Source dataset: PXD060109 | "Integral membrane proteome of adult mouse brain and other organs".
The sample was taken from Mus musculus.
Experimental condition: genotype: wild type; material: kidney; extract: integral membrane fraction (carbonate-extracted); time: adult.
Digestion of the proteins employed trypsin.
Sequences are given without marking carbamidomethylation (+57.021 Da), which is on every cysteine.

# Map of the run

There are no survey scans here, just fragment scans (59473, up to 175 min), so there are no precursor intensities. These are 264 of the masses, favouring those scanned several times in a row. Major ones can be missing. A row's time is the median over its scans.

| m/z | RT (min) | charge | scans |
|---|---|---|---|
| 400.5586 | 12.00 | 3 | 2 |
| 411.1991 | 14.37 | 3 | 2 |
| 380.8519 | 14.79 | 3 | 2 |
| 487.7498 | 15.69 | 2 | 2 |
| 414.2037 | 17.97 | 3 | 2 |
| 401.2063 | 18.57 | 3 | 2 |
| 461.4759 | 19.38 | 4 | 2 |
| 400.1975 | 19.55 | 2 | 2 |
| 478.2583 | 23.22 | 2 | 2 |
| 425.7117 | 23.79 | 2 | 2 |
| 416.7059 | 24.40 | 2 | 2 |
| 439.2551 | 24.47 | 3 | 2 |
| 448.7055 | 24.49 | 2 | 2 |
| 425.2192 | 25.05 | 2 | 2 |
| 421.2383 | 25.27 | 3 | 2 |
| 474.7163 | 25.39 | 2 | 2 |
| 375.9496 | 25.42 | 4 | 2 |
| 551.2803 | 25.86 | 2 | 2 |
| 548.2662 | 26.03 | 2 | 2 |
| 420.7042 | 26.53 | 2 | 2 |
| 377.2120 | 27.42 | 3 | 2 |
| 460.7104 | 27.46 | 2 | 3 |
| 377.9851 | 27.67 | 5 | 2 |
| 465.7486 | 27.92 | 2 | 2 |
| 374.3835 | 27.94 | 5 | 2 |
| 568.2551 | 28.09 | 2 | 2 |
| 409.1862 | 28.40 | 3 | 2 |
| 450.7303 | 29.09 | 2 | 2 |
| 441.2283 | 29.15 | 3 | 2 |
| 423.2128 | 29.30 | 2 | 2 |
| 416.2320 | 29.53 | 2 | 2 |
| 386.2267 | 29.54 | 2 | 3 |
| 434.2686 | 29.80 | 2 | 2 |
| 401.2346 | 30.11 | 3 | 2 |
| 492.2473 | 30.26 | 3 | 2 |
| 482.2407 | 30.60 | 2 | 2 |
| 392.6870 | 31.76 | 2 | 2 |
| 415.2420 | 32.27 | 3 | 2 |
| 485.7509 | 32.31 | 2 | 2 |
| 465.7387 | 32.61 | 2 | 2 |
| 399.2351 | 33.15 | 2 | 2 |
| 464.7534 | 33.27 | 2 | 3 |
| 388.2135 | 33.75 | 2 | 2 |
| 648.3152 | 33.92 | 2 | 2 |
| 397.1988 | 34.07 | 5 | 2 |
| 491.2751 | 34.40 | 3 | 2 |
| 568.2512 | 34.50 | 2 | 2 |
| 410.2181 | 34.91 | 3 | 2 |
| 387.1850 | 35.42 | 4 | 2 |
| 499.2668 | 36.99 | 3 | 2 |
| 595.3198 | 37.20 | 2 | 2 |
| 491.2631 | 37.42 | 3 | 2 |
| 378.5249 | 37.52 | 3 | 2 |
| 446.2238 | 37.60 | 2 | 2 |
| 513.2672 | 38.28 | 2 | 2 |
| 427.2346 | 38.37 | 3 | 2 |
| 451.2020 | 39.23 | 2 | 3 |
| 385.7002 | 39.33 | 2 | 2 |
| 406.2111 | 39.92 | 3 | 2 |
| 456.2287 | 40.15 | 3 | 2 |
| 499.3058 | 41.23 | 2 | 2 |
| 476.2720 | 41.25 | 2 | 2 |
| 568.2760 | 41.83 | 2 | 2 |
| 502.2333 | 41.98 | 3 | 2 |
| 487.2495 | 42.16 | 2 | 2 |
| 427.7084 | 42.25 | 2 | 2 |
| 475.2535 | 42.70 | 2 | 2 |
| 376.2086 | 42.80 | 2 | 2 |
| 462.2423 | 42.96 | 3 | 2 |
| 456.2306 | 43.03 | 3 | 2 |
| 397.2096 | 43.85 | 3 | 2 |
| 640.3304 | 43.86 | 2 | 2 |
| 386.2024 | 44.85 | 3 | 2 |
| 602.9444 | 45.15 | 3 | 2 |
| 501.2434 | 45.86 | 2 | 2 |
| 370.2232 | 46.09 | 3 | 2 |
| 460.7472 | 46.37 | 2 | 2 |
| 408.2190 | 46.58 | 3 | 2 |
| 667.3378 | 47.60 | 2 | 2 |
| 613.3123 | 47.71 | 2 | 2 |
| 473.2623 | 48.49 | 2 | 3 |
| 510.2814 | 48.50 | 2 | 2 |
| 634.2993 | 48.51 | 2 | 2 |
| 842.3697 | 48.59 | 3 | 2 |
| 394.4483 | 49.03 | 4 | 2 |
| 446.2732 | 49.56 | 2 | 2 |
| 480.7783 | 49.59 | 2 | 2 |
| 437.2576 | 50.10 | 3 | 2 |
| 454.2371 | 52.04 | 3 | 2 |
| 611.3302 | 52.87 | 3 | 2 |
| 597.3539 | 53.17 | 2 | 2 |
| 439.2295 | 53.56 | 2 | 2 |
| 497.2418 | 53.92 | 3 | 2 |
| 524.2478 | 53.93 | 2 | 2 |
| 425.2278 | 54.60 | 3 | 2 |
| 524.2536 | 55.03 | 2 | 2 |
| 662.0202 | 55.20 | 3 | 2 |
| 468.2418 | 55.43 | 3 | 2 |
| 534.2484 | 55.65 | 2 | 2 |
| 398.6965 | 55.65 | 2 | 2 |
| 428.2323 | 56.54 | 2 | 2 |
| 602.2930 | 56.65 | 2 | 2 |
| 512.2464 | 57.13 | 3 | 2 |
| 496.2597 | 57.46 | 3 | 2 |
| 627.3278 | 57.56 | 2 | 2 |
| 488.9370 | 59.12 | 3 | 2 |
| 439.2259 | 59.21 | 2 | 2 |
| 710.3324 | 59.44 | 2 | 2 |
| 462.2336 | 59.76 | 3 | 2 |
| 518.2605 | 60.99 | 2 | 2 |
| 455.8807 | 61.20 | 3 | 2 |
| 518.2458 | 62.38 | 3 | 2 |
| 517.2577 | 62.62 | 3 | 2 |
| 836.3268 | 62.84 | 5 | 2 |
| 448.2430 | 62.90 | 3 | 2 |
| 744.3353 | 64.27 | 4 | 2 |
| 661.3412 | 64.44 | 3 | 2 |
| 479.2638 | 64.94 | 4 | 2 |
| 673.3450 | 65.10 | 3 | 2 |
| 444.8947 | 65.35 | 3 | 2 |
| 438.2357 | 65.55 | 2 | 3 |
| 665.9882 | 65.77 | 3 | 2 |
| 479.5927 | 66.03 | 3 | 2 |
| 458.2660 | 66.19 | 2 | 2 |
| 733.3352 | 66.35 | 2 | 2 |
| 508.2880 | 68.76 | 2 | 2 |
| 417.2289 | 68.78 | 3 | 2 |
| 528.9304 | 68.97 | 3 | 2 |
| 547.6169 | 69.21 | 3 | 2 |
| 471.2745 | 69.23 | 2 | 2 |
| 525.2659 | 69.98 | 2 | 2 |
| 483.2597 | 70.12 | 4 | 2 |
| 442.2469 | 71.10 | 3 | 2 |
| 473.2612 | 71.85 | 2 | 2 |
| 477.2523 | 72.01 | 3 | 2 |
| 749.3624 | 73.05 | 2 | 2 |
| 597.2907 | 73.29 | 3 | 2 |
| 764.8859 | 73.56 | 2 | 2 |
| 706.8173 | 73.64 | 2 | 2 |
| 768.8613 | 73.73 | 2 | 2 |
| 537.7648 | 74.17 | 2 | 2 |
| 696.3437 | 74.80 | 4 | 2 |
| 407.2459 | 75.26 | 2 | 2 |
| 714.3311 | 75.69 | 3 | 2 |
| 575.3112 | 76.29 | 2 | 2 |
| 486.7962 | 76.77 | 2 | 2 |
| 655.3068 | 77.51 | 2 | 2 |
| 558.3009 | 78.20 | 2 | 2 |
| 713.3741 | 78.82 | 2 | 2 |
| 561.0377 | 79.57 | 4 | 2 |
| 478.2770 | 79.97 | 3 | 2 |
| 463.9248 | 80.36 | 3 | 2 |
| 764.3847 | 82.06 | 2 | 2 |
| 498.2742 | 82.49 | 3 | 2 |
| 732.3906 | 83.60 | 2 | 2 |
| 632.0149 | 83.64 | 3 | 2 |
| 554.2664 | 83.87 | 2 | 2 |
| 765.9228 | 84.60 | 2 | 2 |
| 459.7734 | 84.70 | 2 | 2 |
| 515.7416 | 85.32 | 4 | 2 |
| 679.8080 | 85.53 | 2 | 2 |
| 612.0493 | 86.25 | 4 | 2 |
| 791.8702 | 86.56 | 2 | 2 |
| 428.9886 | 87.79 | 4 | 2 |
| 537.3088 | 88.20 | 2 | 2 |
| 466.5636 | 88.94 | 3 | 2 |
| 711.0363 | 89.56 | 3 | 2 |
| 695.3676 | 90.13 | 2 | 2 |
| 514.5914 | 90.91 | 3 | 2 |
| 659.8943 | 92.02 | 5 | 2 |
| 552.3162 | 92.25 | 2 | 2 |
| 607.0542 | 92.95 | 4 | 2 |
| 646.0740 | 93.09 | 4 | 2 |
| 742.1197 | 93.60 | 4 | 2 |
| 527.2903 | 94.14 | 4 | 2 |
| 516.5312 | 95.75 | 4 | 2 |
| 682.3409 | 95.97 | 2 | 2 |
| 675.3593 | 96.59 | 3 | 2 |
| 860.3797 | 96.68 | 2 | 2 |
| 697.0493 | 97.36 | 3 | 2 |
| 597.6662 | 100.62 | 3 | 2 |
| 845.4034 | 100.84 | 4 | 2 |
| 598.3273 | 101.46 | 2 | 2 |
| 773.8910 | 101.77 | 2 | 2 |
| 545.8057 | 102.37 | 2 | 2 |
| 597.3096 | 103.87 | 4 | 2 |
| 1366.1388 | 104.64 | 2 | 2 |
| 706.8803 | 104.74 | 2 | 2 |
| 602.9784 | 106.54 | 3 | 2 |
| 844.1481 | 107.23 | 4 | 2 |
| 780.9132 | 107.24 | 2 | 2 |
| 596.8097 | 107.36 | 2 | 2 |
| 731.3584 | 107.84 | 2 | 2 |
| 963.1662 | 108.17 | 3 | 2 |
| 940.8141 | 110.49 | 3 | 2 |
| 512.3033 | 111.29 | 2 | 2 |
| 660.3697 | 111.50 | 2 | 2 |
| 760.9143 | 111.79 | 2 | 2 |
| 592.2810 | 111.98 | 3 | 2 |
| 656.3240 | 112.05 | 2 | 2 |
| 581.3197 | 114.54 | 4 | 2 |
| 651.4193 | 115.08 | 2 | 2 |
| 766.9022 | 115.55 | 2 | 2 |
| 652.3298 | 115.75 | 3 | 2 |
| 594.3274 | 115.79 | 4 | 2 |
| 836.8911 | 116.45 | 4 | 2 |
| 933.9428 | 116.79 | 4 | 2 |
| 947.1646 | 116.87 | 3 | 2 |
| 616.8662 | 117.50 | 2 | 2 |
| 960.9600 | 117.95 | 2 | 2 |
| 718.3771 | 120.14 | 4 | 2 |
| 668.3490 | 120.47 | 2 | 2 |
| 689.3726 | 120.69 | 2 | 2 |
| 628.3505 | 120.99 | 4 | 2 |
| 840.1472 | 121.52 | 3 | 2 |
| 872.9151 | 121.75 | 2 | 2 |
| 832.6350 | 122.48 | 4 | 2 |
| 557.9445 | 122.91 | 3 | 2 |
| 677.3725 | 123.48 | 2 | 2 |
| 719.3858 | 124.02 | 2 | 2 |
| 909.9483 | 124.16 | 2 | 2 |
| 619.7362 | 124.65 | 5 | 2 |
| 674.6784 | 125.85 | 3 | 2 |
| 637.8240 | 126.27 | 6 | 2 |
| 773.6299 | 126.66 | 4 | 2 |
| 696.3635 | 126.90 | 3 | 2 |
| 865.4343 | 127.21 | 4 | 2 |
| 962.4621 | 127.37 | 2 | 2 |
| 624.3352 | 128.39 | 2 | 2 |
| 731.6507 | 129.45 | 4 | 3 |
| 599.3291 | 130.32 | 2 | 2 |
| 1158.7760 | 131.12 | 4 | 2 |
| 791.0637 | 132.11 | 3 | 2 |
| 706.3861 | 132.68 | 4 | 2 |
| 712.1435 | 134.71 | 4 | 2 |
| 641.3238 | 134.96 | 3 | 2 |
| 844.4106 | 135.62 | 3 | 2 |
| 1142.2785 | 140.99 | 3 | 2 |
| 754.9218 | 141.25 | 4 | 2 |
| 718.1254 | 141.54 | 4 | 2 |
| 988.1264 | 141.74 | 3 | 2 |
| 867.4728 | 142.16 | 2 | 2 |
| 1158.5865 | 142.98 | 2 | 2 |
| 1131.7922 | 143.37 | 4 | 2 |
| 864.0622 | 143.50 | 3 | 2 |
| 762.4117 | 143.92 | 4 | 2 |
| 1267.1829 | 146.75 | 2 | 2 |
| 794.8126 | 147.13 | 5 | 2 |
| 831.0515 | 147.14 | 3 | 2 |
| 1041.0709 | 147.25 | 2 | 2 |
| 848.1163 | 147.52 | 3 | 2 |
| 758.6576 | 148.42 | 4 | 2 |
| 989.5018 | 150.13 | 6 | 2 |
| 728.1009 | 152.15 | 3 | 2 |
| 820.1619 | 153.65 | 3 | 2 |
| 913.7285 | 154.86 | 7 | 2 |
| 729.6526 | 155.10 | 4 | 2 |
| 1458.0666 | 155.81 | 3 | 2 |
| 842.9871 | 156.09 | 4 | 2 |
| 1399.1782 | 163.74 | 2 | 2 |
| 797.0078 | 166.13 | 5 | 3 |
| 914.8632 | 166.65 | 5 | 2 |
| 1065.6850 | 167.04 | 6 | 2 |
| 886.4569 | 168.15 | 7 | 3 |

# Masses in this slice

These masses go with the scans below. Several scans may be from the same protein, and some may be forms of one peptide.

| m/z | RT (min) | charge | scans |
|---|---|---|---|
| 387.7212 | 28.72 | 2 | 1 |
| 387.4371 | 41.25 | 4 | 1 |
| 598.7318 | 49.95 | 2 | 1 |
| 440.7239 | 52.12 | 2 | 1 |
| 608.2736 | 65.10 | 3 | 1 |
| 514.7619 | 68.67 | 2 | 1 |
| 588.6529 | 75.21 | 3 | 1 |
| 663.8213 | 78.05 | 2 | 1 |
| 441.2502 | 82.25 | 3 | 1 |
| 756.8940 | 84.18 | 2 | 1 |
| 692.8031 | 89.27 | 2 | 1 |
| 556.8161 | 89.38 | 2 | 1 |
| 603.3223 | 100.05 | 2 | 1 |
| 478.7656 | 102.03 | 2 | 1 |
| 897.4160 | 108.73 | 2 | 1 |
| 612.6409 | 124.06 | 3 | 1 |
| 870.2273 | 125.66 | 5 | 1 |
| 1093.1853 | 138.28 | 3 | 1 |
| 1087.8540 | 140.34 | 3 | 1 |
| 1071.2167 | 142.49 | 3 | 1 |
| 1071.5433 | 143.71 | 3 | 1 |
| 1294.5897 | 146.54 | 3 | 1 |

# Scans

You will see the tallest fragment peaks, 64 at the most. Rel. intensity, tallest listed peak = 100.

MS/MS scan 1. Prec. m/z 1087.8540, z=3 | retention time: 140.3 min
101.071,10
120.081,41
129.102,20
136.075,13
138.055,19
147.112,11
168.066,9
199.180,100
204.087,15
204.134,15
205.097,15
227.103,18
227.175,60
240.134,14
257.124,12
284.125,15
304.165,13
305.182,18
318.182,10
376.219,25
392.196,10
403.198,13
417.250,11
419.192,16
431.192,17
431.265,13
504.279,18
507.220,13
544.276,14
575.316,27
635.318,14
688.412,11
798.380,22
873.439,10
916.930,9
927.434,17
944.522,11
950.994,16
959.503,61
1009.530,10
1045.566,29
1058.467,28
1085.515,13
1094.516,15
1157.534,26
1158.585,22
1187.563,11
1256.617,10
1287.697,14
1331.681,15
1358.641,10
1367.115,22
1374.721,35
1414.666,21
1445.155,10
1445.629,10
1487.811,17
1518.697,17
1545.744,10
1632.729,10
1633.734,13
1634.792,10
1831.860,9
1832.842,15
Fragment annotation: y_1 +K 147.112, y_3 +NM 392.196, y_4 +D 507.220, y_5 +K 635.318, y_6 +Y 798.380, y_7 +E 927.434, y_8 +M 1058.467, y_9 +V 1157.534, y_10 +V 1256.617, y_12 +GT 1414.666, y_14 +SM 1632.729, y_16 +AQ 1831.860, b_2 +LI 227.175, b_4 +FG 431.265, y_1-H2O 129.102, y_19-NH3++ 1085.515, a_2 199.180, int FGV 304.165, int IFG 318.182, int IFGV 417.250, int FGVD 419.192, Imm-Q 101.071, Imm-F 120.081, Imm-Y 136.075, y_14 isotope 1633.734
Call: LIFGVDDESVQQVAQSMGTVVMEYKDNMK (almost certain)
From: Immunity-related GTPase family M protein 1 (Irgm1, Q60766)

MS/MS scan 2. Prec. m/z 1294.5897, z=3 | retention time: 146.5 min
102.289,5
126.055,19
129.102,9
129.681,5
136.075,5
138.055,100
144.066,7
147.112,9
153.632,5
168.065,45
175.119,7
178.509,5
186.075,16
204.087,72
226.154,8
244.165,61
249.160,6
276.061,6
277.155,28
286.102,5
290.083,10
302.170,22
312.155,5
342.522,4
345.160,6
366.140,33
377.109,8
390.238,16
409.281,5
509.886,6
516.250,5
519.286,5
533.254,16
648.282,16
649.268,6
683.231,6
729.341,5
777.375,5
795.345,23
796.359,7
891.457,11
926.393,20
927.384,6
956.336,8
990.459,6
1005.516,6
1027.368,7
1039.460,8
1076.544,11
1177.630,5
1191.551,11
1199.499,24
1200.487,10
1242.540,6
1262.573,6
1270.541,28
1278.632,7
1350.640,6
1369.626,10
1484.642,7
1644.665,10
Fragment annotation: y_1 +K 147.112, y_2 +P 244.165, y_5 +SSD 533.254, y_6 +D 648.282, y_7 +F 795.345, y_8 +M 926.393, y_9 +L 1039.460, y_10 +C 1199.499, y_11 +A 1270.541, y_12 +V 1369.626, y_13 +D 1484.642, y_14 +C 1644.665, b_2 +YL 277.155, b_3 +I 390.238, b_7 891.457, b_8 +N 1005.516, b_9 +A 1076.544, b_10 +D 1191.551, y_1-H2O 129.102, y_2-H2O 226.154, a_2 249.160, int TSL 302.170, int ACL 345.160, int TCD 377.109, int ILCE 516.250, Imm-Y 136.075
Call: YLILCEVNADSLLDTSLDTTCDVACLMFDSSDPK (almost certain)
From: Mitochondrial Rho GTPase 2 (Rhot2, Q8JZN7)

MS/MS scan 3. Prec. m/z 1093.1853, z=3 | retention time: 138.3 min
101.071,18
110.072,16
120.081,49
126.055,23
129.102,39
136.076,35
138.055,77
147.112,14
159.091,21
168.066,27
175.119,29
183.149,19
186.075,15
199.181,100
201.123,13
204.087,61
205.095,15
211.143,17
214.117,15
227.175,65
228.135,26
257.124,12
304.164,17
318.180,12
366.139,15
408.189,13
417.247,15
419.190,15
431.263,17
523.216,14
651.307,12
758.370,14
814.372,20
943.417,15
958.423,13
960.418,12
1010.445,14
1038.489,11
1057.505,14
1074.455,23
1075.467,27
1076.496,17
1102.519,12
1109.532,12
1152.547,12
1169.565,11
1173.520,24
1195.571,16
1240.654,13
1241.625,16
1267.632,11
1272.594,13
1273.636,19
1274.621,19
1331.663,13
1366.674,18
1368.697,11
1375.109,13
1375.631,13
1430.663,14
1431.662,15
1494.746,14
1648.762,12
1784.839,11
Relative to scan 1, the neutral mass is about 15.99 Da heavier. Recurring here: that scan's b_2, b_4 and y_1. Shifted by that mass: that scan's y_3 to 408.189, y_4 to 523.216, y_5 to 651.307, y_6 to 814.372, y_7 to 943.417.
Fragment annotation: y_1 +K 147.112, y_3 +NM[Oxidation] 408.189, y_4 +D 523.216, y_5 +K 651.307, y_6 +Y 814.372, y_7 +E 943.417, y_8 +M 1074.455, y_9 +V 1173.520, y_10 +V 1272.594, y_12 +GT 1430.663, b_2 +LI 227.175, b_4 +FG 431.263, y_1-H2O 129.102, y_9-CH4SO 1109.532, b_10-H2O 1057.505, a_2 199.181, int FGV 304.164, int IFG 318.180, int IFGV 417.247, int FGVD 419.190, Imm-Q 101.071, Imm-F 120.081, Imm-Y 136.076, y_8 isotope 1075.467, y_12 isotope 1431.662
Call: LIFGVDDESVQQVAQSMGTVVMEYKDNM[Oxidation]K (almost certain)
From: Immunity-related GTPase family M protein 1 (Irgm1, Q60766)

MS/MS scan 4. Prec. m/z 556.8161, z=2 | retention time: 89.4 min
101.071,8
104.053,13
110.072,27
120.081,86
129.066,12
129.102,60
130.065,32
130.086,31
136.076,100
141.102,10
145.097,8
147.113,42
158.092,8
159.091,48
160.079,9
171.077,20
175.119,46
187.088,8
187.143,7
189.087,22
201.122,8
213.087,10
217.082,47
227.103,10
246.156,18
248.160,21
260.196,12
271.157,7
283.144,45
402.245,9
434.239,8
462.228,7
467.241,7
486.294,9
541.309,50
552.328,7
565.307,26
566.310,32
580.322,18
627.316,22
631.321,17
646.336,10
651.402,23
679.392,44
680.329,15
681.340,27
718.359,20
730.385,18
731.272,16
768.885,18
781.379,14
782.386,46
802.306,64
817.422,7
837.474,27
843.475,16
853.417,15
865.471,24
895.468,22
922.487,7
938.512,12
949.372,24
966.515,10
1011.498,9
Fragment annotation: y_1 +K 147.113, y_2 +T 248.160, y_3 +W 434.239, b_3 +RFY 467.241, b_4 +I 580.322, b_5 +V 679.392, b_6 +W 865.471, b_7 +T 966.515, y_1-H2O 129.102, y_1-NH3 130.086, y_7-H2O 938.512, a_4 552.328, a_5 651.402, a_6 837.474, Imm-F 120.081, Imm-Y 136.076, Imm-W 159.091
Call: RFYIVWTK (almost certain)
From: Immunity-related GTPase family M protein 1 (Irgm1, Q60766)

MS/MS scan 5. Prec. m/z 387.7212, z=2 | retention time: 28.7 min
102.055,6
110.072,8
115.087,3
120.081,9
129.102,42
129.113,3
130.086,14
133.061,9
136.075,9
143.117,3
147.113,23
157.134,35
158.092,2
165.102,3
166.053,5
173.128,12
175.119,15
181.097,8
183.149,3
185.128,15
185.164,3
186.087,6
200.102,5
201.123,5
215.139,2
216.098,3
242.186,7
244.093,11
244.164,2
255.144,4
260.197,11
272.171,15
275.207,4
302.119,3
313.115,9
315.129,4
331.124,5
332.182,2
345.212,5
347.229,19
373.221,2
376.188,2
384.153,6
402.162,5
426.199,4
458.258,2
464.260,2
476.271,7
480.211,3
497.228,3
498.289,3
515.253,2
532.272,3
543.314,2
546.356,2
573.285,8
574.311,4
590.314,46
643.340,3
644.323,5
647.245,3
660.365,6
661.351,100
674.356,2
Fragment annotation: y_1 +K 147.113, y_2 +L 260.197, y_3 +S 347.229, y_4 +E 476.271, y_5 +N 590.314, y_6 +A 661.351, b_2 +IA 185.128, y_1-H2O 129.102, y_1-NH3 130.086, y_2-H2O 242.186, y_4-H2O 458.258, y_5-NH3 573.285, y_6-H2O 643.340, y_6-NH3 644.323, a_2 157.134, int AN-CO 158.092, int SL-CO 173.128, int AN 186.087, int SL 201.123, int NE-CO 216.098, int NE 244.093, int NES-H2O 313.115, int ANE 315.129, int NES 331.124, int ANES 402.162, Imm-E 102.055
Call: IANESLK (almost certain)
From: Immunity-related GTPase family M protein 1 (Irgm1, Q60766)

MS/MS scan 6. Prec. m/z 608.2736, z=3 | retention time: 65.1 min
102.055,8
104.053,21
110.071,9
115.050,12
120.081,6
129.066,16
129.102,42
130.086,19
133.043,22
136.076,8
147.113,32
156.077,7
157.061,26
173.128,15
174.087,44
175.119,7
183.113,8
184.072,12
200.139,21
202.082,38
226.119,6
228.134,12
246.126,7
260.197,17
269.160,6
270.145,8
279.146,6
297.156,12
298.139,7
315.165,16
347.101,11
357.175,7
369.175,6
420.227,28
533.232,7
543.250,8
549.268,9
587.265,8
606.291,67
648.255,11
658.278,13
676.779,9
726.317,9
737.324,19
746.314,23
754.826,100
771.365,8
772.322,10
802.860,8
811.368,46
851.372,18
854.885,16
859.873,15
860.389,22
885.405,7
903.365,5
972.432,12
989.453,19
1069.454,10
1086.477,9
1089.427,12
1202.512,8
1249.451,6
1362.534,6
Fragment annotation: y_1 +K 147.113, y_2 +L 260.197, y_3 +C 420.227, y_4 +E 549.268, y_5 +G 606.291, y_6 +M 737.324, y_6++ 369.175, y_7 +N 851.372, y_11++ 676.779, y_12++ +V 726.317, y_13++ +G 754.826, y_14++ +L 811.368, y_15++ +S 854.885, b_2 +NS 202.082, b_3 +L 315.165, b_9 972.432, b_10 +N 1086.477, y_1-H2O 129.102, y_1-NH3 130.086, y_13-NH3++ 746.314, y_14-NH3++ 802.860, b_2-H2O 184.072, b_3-H2O 297.156, b_3-NH3 298.139, b_10-NH3 1069.454, a_2 174.087, int GEC 347.101, Imm-E 102.055, Imm-M 104.053, Imm-C(cam) 133.043
Call: NSLGVRDDDNMGECLK (almost certain)
From: Immunity-related GTPase family M protein 1 (Irgm1, Q60766)

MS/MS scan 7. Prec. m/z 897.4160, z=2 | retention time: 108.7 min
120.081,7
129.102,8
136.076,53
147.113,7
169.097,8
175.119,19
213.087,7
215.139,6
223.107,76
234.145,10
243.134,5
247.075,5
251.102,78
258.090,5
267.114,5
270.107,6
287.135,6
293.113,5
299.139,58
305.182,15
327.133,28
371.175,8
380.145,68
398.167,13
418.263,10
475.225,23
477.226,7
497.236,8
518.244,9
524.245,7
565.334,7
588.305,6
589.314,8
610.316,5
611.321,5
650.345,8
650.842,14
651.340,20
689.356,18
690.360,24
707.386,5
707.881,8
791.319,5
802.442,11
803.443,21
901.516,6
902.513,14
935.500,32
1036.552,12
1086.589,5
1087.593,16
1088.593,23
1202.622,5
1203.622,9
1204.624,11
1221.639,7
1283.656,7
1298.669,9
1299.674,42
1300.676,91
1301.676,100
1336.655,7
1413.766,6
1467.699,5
Fragment annotation: y_1 +K 147.113, y_2 +S 234.145, y_3 +A 305.182, y_4 +I 418.263, y_5 +F 565.334, y_8 +PCL 935.500, y_9 +T 1036.552, y_11 +GQ 1221.639, y_11++ 611.321, y_12 +D 1336.655, y_13 +M 1467.699, b_2 +YY 327.133, y_1-H2O 129.102, y_11-H2O 1203.622, a_2 299.139, int GQT 287.135, int PCL 371.175, int PCLF 518.244, Imm-F 120.081, Imm-Y 136.076, y_11-H2O isotope 1204.624
Call: YYMDGQTPCLFIASK (almost certain)
From: Mitochondrial Rho GTPase 2 (Rhot2, Q8JZN7)

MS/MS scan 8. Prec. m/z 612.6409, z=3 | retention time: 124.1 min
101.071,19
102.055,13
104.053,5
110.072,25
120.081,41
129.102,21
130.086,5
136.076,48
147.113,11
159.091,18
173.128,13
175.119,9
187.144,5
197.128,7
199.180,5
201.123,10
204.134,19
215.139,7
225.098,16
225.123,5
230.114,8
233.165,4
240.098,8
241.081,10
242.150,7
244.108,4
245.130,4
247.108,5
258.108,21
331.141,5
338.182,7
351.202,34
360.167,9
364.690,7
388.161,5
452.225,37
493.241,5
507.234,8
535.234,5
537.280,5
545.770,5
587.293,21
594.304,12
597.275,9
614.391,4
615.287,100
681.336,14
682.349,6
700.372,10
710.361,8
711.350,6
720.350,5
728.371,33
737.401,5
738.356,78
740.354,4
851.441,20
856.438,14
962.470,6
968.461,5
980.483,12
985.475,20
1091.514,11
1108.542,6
Fragment annotation: y_1 +K 147.113, y_2 +G 204.134, y_3 +F 351.202, y_4 +W 537.280, y_5 +G 594.304, y_6 +S 681.336, y_7 +G 738.356, y_8 +I 851.441, y_9 +E 980.483, y_10 +Q 1108.542, b_2 +HS 225.098, b_3 +L 338.182, b_4 +N 452.225, b_5 +Y 615.287, b_6 +I 728.371, b_6++ 364.690, b_7 +Q 856.438, b_8 +E 985.475, b_8++ 493.241, y_1-H2O 129.102, y_1-NH3 130.086, y_7-H2O 720.350, y_9-H2O 962.470, y_10-NH3 1091.514, y_10-H2O++ 545.770, b_5-H2O 597.275, b_6-H2O 710.361, b_6-NH3 711.350, a_5 587.293, int SL-CO 173.128, int SL 201.123, int QE-CO 230.114, int QE-H2O 240.098, int IQ 242.150, int GW 244.108, int QE 258.108, int SGW 331.141, int GSGW 388.161, Imm-Q 101.071, Imm-E 102.055, Imm-H 110.072, Imm-F 120.081, Imm-Y 136.076, Imm-W 159.091
Call: HSLNYIQEIGSGWFGK (almost certain)
From: Serine/threonine-protein kinase LMTK2 (Lmtk2, Q3TYD6)

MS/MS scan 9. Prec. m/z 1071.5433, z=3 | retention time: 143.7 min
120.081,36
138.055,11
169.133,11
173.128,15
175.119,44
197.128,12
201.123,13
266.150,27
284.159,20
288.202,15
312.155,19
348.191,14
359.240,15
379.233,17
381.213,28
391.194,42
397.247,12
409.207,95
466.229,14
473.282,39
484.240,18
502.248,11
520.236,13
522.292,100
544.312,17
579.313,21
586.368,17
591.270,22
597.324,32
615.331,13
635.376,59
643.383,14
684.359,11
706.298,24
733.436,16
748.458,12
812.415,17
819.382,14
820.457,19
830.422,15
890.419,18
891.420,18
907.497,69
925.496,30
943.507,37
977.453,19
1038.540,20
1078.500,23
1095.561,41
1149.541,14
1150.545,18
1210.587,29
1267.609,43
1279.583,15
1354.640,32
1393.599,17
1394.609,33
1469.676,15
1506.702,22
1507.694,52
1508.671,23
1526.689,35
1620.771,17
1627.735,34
Fragment annotation: y_1 +R 175.119, y_2 +L 288.202, y_3 +A 359.240, y_4 +N 473.282, y_5 +I 586.368, y_6 +F 733.436, y_8 +SS 907.497, y_9 +M 1038.540, y_10 +G 1095.561, y_11 +N[Deamidated] 1210.587, y_12 +G 1267.609, y_13 +S 1354.640, y_14 +D 1469.676, y_15 +G 1526.689, y_16 +T 1627.735, b_5 502.248, b_6 +L 615.331, b_8 +SQ 830.422, b_9 +I 943.507, y_15-H2O 1508.671, b_3-H2O 312.155, b_5-H2O 484.240, b_6-H2O 597.324, b_7-H2O 684.359, b_8-H2O 812.415, b_9-H2O 925.496, int PV-CO 169.133, int TV-CO 173.128, int PV 197.128, int TV 201.123, int PVS-H2O 266.150, int PVS 284.159, int SIF 348.191, int PVSIF 544.312, int PVSIFV 643.383, Imm-F 120.081
Call: ETVATLSQIPVSIFVTGDSGN[Deamidated]GMSSFINALR (almost certain)
From: Immunity-related GTPase family M protein 1 (Irgm1, Q60766)

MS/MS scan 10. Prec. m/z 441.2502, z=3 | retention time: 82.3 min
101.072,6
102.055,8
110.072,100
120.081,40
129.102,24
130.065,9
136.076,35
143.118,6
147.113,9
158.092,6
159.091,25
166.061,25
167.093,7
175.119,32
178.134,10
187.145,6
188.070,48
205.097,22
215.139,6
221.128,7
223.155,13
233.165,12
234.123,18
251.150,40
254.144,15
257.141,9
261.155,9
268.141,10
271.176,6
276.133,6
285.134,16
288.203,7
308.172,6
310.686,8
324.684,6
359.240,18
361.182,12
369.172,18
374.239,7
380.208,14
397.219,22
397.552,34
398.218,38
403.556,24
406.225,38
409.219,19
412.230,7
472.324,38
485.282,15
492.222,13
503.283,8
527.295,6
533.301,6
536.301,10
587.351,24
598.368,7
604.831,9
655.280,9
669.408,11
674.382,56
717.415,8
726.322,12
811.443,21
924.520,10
Fragment annotation: y_1 +R 175.119, y_2 +L 288.203, y_3 +A 359.240, y_4 +L 472.324, y_5 +D 587.351, y_6 +S 674.382, y_7 +H 811.443, y_7++ 406.225, y_8 +L 924.520, y_9++ +F 536.301, y_10++ +H 604.831, y_10+++ 403.556, b_2 +LH 251.150, b_3 +F 398.218, b_5++ +LH 324.684, y_1-NH3 158.092, y_2-NH3 271.176, y_7-H2O++ 397.219, y_9-H2O++ 527.295, b_3-H2O 380.208, a_2 223.155, int HF-CO 257.141, int HF 285.134, Imm-H 110.072, Imm-F 120.081
Call: LHFLHSDLALR (almost certain)
From: Serine/threonine-protein kinase LMTK2 (Lmtk2, Q3TYD6)
Probably mixed in: TRNLLAYMGER (3+, m/z 441.90): y_3 361.182, b_4 485.282, y_4 492.222, b_5 598.368, b_6 669.408, y_6 726.322

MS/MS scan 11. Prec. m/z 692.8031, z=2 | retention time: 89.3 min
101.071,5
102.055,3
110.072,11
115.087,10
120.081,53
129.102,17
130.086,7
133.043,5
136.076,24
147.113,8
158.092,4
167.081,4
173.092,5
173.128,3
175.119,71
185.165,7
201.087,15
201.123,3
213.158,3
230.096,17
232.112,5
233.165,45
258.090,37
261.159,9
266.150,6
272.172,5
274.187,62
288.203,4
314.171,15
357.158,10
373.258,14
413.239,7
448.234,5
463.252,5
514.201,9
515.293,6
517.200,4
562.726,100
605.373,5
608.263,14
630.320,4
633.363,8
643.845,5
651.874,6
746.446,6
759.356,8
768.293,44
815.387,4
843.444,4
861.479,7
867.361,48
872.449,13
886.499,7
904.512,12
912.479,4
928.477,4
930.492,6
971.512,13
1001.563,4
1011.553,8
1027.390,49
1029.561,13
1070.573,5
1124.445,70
Fragment annotation: y_1 +R 175.119, y_2 +L 288.203, y_3 +C 448.234, y_4 +C 608.263, y_5 +C 768.293, y_6 +V 867.361, y_7 +C 1027.390, y_7++ 514.201, y_8 +P 1124.445, y_8++ 562.726, b_2 +FL 261.159, y_1-NH3 158.092, a_2 233.165, int PC-CO 230.096, int PC 258.090, int PCV 357.158, Imm-F 120.081, Imm-C(cam) 133.043
Call: FLPCVCCCLR (almost certain)
From: Immunity-related GTPase family M protein 1 (Irgm1, Q60766)
Probably mixed in: AELVVIEDAATPR (2+, m/z 692.38): b_2 201.087, y_2 272.172, b_3 314.171, b_4 413.239, y_5 515.293, y_6 630.320, y_8 872.449, y_9 971.512

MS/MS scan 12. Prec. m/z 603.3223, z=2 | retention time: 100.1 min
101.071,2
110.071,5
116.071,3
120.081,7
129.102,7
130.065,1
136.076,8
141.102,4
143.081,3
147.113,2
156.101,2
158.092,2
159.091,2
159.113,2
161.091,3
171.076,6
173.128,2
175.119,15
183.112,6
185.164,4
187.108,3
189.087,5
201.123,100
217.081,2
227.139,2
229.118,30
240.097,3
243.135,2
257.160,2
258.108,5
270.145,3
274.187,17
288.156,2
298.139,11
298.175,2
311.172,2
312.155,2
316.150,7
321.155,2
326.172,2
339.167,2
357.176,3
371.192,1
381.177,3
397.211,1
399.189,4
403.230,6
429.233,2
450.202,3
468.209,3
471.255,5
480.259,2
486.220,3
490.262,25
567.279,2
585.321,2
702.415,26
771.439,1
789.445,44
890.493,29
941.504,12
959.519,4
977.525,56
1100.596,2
Fragment annotation: y_1 +R 175.119, y_2 +V 274.187, y_3 +E 403.230, y_4 +S 490.262, y_6 +VL 702.415, y_7 +S 789.445, y_8 +T 890.493, y_9 +S 977.525, b_2 +DL 229.118, b_3 +S 316.150, y_1-NH3 158.092, y_2-NH3 257.160, y_7-H2O 771.439, y_9-H2O 959.519, y_9-H2O++ 480.259, b_3-H2O 298.139, b_4-H2O 399.189, b_5-H2O 486.220, a_2 201.123, a_3 288.156, int SV-CO 159.113, int ST-CO 161.091, int ST-H2O 171.076, int SV 187.108, int ST 189.087, int SE 217.081, int VLSE 429.233
Call: DLSTSVLSEVR (almost certain)
From: Immunity-related GTPase family M protein 1 (Irgm1, Q60766)

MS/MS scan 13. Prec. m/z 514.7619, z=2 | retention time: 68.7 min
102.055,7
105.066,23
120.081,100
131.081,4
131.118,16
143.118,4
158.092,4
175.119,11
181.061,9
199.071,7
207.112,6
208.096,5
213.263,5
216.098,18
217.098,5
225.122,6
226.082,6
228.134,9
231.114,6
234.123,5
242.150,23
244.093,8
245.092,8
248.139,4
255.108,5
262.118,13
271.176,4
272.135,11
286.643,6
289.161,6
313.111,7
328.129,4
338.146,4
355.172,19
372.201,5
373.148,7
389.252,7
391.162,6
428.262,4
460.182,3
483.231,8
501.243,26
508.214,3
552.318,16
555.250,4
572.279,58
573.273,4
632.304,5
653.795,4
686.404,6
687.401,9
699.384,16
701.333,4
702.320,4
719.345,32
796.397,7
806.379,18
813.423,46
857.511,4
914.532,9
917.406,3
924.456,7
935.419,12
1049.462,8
Fragment annotation: y_1 +R 175.119, y_3 +TL 389.252, y_4 +Y 552.318, y_5 +F 699.384, y_6 +N 813.423, b_2 +SQ 216.098, y_1-NH3 158.092, y_2-NH3 271.176, y_6-NH3 796.397, y_7-NH3 924.456, b_2-NH3 199.071, b_3-NH3 313.111, b_4-NH3 460.182, Imm-F 120.081
Call: SQNFYTLR (highly likely)
From: Immunity-related GTPase family M protein 1 (Irgm1, Q60766)

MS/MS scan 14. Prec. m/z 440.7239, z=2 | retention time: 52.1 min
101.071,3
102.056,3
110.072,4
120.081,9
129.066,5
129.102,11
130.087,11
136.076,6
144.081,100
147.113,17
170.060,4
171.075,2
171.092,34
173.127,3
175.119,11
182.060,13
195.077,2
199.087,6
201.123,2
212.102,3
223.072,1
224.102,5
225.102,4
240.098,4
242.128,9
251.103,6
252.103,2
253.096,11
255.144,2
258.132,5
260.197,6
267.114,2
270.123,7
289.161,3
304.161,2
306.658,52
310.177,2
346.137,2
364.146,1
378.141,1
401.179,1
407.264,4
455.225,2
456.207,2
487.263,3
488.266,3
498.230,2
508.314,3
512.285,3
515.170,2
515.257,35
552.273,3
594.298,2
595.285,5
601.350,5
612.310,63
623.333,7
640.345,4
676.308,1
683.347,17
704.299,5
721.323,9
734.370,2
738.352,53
Fragment annotation: y_1 +K 147.113, y_2 +L 260.197, y_3 +F 407.264, y_4 +T 508.314, y_5 +D 623.333, y_1-H2O 129.102, y_1-NH3 130.087, y_6-NH3 734.370, b_2-H2O 240.098, a_1 102.056, Imm-Q 101.071, Imm-F 120.081
Call: EQDTFLK (highly likely)
From: Serine/threonine-protein kinase LMTK2 (Lmtk2, Q3TYD6)

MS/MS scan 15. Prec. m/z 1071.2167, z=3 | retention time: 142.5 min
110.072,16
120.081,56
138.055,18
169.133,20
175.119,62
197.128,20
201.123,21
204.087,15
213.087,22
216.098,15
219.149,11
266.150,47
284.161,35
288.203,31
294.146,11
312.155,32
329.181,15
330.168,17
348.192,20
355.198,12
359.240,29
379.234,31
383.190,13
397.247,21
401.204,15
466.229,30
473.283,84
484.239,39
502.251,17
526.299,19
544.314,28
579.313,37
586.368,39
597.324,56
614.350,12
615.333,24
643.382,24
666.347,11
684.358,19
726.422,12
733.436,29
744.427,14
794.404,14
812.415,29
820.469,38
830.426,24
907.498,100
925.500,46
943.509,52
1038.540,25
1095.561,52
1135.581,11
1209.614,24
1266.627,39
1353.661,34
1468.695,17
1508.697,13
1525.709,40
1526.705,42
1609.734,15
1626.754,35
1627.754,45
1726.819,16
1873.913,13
Relative to scan 9, the neutral mass is about 0.98 Da lighter. The peaks in common include that scan's y_2, y_3, y_4, y_5, y_6, y_8, y_9 and y_10. Shifted by that mass: that scan's y_11 to 1209.614, y_12 to 1266.627, y_13 to 1353.661, y_14 to 1468.695, y_15 to 1525.709.
Fragment annotation: y_1 +R 175.119, y_2 +L 288.203, y_3 +A 359.240, y_4 +N 473.283, y_5 +I 586.368, y_6 +F 733.436, y_7 +S 820.469, y_8 +S 907.498, y_9 +M 1038.540, y_10 +G 1095.561, y_11 +N 1209.614, y_12 +G 1266.627, y_13 +S 1353.661, y_14 +D 1468.695, y_15 +G 1525.709, y_16 +T 1626.754, b_3 +ETV 330.168, b_4 +A 401.204, b_5 +T 502.251, b_6 +L 615.333, b_8 +SQ 830.426, b_9 +I 943.509, y_16-NH3 1609.734, b_2-H2O 213.087, b_3-H2O 312.155, b_4-H2O 383.190, b_5-H2O 484.239, b_6-H2O 597.324, b_7-H2O 684.358, b_8-H2O 812.415, b_9-H2O 925.500, int PV-CO 169.133, int PV 197.128, int TV 201.123, int SQ 216.098, int PVS-H2O 266.150, int PVS 284.161, int LSQ 329.181, int SIF 348.192, int IPVS 397.247, int PVSIF 544.314, int PVSIFV 643.382, Imm-F 120.081, y_15 isotope 1526.705, y_16 isotope 1627.754
Call: ETVATLSQIPVSIFVTGDSGNGMSSFINALR (almost certain)
From: Immunity-related GTPase family M protein 1 (Irgm1, Q60766)

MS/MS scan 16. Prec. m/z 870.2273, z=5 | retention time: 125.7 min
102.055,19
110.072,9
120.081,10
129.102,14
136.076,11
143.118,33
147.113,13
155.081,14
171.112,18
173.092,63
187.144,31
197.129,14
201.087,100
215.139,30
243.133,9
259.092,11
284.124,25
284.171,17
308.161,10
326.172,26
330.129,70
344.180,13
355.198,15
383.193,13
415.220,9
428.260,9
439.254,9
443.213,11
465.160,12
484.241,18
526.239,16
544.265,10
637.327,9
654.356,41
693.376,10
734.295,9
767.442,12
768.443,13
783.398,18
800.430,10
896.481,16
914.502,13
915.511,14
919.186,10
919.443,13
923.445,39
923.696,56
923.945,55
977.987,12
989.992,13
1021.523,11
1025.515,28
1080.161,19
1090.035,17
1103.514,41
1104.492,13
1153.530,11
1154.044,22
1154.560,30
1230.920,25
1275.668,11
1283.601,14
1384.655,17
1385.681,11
Fragment annotation: y_1 +K 147.113, y_2 +H 284.171, y_6 783.398, y_7 +L 896.481, y_8 +E 1025.515, y_9 +E 1154.560, y_10 +E 1283.601, y_11 +T 1384.655, y_19++ 1153.530, y_28+++ 1103.514, y_32+++ 1230.920, b_2 +AE 201.087, b_3 +E 330.129, b_4 +I 443.213, b_5 +T 544.265, b_19++ 1021.523, y_1-H2O 129.102, y_5-H2O 637.327, y_6-H2O++ 383.193, a_2 173.092, a_4 415.220, int IT-CO 187.144, int VP 197.129, int IT 215.139, int EI 243.133, int EE 259.092, int PAD 284.124, int EIT-H2O 326.172, int EIT 344.180, int PEK 355.198, int PADVT 484.241, Imm-E 102.055, Imm-H 110.072, Imm-Y 136.076
Call: AEEITIPADVTPEKVPTHIVDYSEAEQTEEELQEEIHK (highly likely)
From: Mitochondrial Rho GTPase 2 (Rhot2, Q8JZN7)

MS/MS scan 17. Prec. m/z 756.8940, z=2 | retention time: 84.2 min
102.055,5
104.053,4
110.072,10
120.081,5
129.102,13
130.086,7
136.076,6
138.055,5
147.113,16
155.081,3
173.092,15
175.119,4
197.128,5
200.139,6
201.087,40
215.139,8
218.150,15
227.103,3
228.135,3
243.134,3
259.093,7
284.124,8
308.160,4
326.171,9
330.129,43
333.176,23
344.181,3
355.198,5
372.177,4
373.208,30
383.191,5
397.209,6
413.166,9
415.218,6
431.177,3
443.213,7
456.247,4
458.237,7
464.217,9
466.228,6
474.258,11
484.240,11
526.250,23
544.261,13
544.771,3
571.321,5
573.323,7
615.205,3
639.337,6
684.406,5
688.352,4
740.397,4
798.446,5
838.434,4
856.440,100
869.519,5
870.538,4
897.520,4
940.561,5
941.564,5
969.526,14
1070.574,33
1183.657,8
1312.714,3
Relative to scan 16, the neutral mass is about 2834.33 Da lighter. Recurring here: that scan's b_2, b_3, b_4, b_5 and y_1.
Fragment annotation: y_1 +K 147.113, y_3 +PE 373.208, y_4 +T 474.258, y_5 +V 573.323, y_6 +D 688.352, y_8 +PA 856.440, y_9 +I 969.526, y_10 +T 1070.574, y_11 +I 1183.657, b_2 +AE 201.087, b_3 +E 330.129, b_4 +I 443.213, b_5 +T 544.261, y_1-H2O 129.102, y_1-NH3 130.086, y_3-H2O 355.198, y_4-H2O 456.247, y_8-H2O 838.434, b_5-H2O 526.250, b_6-H2O 639.337, a_2 173.092, a_4 415.218, int IT-H2O 197.128, int IT 215.139, int PE 227.103, int EI 243.134, int EE 259.093, int PAD 284.124, int EIT-H2O 326.171, int EIT 344.181, int EEI 372.177, int PADV 383.191, int IPAD 397.209, int PADVT 484.240, Imm-E 102.055
Call: AEEITIPADVTPEK (almost certain)
From: Mitochondrial Rho GTPase 2 (Rhot2, Q8JZN7)

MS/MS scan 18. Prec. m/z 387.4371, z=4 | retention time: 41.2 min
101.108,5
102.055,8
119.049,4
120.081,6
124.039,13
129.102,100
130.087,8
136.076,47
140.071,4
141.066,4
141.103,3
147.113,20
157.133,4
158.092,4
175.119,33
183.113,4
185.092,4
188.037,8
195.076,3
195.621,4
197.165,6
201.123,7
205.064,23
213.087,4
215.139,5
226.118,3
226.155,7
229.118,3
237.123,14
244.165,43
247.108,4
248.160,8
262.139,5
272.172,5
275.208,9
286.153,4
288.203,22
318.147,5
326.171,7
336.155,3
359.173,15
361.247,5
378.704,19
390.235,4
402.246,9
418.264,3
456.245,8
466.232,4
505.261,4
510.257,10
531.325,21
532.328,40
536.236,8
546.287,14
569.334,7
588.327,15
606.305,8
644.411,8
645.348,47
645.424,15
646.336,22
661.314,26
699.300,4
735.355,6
Fragment annotation: y_1 +K 147.113, y_2 +K 275.208, y_3 +D 390.235, y_3++ 195.621, y_4 +D 505.261, y_5 +T 606.305, y_6 +E 735.355, b_4 536.236, b_5 +Y 699.300, y_1-H2O 129.102, y_1-NH3 130.087, y_6-H2O++ 359.173, Imm-K 101.108, Imm-E 102.055, Imm-Y 136.076
Call: YKEDYIETDDKK (almost certain)
From: Serine/threonine-protein kinase LMTK2 (Lmtk2, Q3TYD6)

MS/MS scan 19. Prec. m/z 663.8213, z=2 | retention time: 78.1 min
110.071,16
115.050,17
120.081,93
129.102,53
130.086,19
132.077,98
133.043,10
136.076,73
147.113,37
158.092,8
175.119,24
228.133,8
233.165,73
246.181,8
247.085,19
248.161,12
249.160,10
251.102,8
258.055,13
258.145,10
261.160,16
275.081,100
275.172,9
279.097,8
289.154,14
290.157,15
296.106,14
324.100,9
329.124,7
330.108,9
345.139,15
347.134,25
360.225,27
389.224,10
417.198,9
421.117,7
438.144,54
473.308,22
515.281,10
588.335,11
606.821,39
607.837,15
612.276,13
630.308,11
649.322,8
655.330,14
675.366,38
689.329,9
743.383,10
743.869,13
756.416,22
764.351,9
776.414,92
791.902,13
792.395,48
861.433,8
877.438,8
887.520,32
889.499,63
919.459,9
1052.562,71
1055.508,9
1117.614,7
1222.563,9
Fragment annotation: y_1 +K 147.113, y_2 +V 246.181, y_3 +N 360.225, y_4 +L 473.308, y_5 +D 588.335, y_6 +S 675.366, y_7 +T 776.414, y_8 +L 889.499, y_9 +Y 1052.562, b_2 +NC 275.081, b_3 +Y 438.144, y_1-H2O 129.102, y_1-NH3 130.086, b_2-NH3 258.055, b_3-NH3 421.117, a_2 247.085, int LN 228.133, int CY-CO 296.106, int CY 324.100, int LTSD 417.198, Imm-C(cam) 133.043, Imm-Y 136.076
Call: NCYLTSDLNVK (almost certain)
From: Serine/threonine-protein kinase LMTK2 (Lmtk2, Q3TYD6)

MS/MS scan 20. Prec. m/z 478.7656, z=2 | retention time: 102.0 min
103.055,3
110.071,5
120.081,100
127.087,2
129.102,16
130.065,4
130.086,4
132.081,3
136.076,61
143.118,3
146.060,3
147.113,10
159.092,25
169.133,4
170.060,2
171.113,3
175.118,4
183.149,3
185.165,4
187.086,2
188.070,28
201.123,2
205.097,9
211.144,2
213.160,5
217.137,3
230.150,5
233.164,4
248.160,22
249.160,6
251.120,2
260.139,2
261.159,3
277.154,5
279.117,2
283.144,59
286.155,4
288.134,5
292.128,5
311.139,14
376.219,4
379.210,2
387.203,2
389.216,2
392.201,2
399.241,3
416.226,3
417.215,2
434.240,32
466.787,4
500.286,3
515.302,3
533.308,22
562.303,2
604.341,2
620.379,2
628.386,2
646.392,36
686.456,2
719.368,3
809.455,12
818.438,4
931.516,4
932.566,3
Relative to scan 4, the neutral mass is about 156.10 Da lighter. Shared peaks include that scan's y_1, y_2 and y_3. Shifted by that mass: that scan's b_3 to 311.139 (b_2 here).
Fragment annotation: y_1 +K 147.113, y_2 +T 248.160, y_3 +W 434.240, y_4 +V 533.308, y_5 +I 646.392, y_6 +Y 809.455, b_2 +FY 311.139, y_1-H2O 129.102, y_1-NH3 130.086, y_2-H2O 230.150, y_3-H2O 416.226, y_3-NH3 417.215, y_4-H2O 515.302, y_5-H2O 628.386, a_2 283.144, int IV-CO 185.165, int IV 213.160, int YI-CO 249.160, int WT-CO 260.139, int YI 277.154, int VW 286.155, int WT 288.134, int VWT 387.203, int IVW 399.241, int IVWT 500.286, int YIVW 562.303, Imm-F 120.081, Imm-Y 136.076, Imm-W 159.092
Call: FYIVWTK (almost certain)
From: Immunity-related GTPase family M protein 1 (Irgm1, Q60766)
Probably mixed in: IMFLLVDKETAR (3+, m/z 479.27): y_1 175.118, b_3 392.201, y_5 604.341, y_6 719.368, y_7 818.438, y_8 931.516

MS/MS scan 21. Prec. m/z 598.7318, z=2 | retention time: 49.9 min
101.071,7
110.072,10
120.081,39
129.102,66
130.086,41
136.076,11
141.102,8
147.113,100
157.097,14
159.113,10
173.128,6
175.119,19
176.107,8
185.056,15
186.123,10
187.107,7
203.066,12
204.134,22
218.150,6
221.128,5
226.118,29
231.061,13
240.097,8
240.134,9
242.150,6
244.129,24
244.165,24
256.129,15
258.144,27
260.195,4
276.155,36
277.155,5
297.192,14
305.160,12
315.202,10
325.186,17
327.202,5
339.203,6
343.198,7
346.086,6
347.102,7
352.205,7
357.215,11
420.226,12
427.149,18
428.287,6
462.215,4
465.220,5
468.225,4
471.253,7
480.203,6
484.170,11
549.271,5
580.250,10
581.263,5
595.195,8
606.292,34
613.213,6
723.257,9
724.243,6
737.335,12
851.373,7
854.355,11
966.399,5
Against scan 6, the neutral mass is about 626.35 Da lighter. The peaks in common include that scan's y_1, y_2, y_3, y_4, y_5, y_6 and y_7. Moved by the same mass: scan 6's b_9 to 346.086 (b_3 here).
Fragment annotation: y_1 +K 147.113, y_2 +L 260.195, y_3 +C 420.226, y_4 +E 549.271, y_5 +G 606.292, y_6 +M 737.335, y_7 +N 851.373, y_8 +D 966.399, b_2 +DD 231.061, b_3 +D 346.086, y_1-H2O 129.102, y_1-NH3 130.086, a_2 203.066, int GEC 347.102
Call: DDDNMGECLK (almost certain)
From: Immunity-related GTPase family M protein 1 (Irgm1, Q60766)

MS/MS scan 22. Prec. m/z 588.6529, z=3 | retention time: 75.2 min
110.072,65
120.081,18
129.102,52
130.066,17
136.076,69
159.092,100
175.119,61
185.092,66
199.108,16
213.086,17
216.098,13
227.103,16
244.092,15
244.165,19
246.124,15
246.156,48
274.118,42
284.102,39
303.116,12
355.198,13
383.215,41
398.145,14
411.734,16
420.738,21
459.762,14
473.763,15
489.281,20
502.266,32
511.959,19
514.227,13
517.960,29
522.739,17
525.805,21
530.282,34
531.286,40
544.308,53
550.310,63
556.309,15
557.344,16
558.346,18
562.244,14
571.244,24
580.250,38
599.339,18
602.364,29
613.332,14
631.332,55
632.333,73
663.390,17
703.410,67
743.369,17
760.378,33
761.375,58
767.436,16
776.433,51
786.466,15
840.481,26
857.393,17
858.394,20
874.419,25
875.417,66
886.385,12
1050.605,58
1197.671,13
Fragment annotation: y_1 +R 175.119, y_4 +NTV 489.281, y_5 +I 602.364, y_6 +T 703.410, y_7 +H 840.481, y_7++ 420.738, y_9 +PL 1050.605, y_9++ 525.805, y_10 +F 1197.671, y_10++ 599.339, y_11++ +K 663.390, y_13++ +PE 776.433, y_13+++ 517.960, y_14+++ +P 550.310, b_2 +DP 213.086, y_7-H2O++ 411.734, y_13-H2O++ 767.436, a_2 185.092, int PEK 355.198, int PEKF 502.266, Imm-H 110.072, Imm-F 120.081
Call: DPPEKFPLHTINTVR (almost certain)
From: Mitochondrial Rho GTPase 2 (Rhot2, Q8JZN7)

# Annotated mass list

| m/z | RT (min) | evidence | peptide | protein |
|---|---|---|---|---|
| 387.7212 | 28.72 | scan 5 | IANESLK | Irgm1 |
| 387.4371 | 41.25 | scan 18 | YKEDYIETDDKK | Lmtk2 |
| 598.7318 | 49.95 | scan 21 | DDDNMGECLK | Irgm1 |
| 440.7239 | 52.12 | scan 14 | EQDTFLK | Lmtk2 |
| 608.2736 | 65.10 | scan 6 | NSLGVRDDDNMGECLK | Irgm1 |
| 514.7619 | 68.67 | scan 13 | SQNFYTLR | Irgm1 |
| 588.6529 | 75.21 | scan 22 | DPPEKFPLHTINTVR | Rhot2 |
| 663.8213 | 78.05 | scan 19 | NCYLTSDLNVK | Lmtk2 |
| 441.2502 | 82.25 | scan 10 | LHFLHSDLALR | Lmtk2 |
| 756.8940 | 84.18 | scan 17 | AEEITIPADVTPEK | Rhot2 |
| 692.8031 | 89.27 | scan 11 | FLPCVCCCLR | Irgm1 |
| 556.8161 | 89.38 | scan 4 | RFYIVWTK | Irgm1 |
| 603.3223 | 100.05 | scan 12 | DLSTSVLSEVR | Irgm1 |
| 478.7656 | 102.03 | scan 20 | FYIVWTK | Irgm1 |
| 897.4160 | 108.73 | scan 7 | YYMDGQTPCLFIASK | Rhot2 |
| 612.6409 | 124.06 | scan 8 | HSLNYIQEIGSGWFGK | Lmtk2 |
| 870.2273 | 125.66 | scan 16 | AEEITIPADVTPEKVPTHIVDYSEAEQTEEELQEEIHK | Rhot2 |
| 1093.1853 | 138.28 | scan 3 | LIFGVDDESVQQVAQSMGTVVMEYKDNM[Oxidation]K | Irgm1 |
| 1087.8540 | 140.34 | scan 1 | LIFGVDDESVQQVAQSMGTVVMEYKDNMK | Irgm1 |
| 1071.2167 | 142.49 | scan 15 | ETVATLSQIPVSIFVTGDSGNGMSSFINALR | Irgm1 |
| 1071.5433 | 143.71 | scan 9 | ETVATLSQIPVSIFVTGDSGN[Deamidated]GMSSFINALR | Irgm1 |
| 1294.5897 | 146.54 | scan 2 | YLILCEVNADSLLDTSLDTTCDVACLMFDSSDPK | Rhot2 |

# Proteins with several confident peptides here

- Scans 1, 3, 4, 5, 6, 9, 11, 12, 13, 15, 20 and 21: 10 peptides of Immunity-related GTPase family M protein 1 (Irgm1, Q60766). These scans cover residues 67-97, 184-191, 195-205, 283-305, 309-345 and 368-377 of its 409 residues.
- Scans 2, 7, 16, 17 and 22: 5 peptides of Mitochondrial Rho GTPase 2 (Rhot2, Q8JZN7). These scans cover residues 37-74, 447-461, 468-501 and 513-527 of its 620 residues.
- Scans 8, 10, 14, 18 and 19: 5 peptides of Serine/threonine-protein kinase LMTK2 (Lmtk2, Q3TYD6). These scans cover residues 134-149, 177-183, 258-279 and 290-301 of its 1471 residues.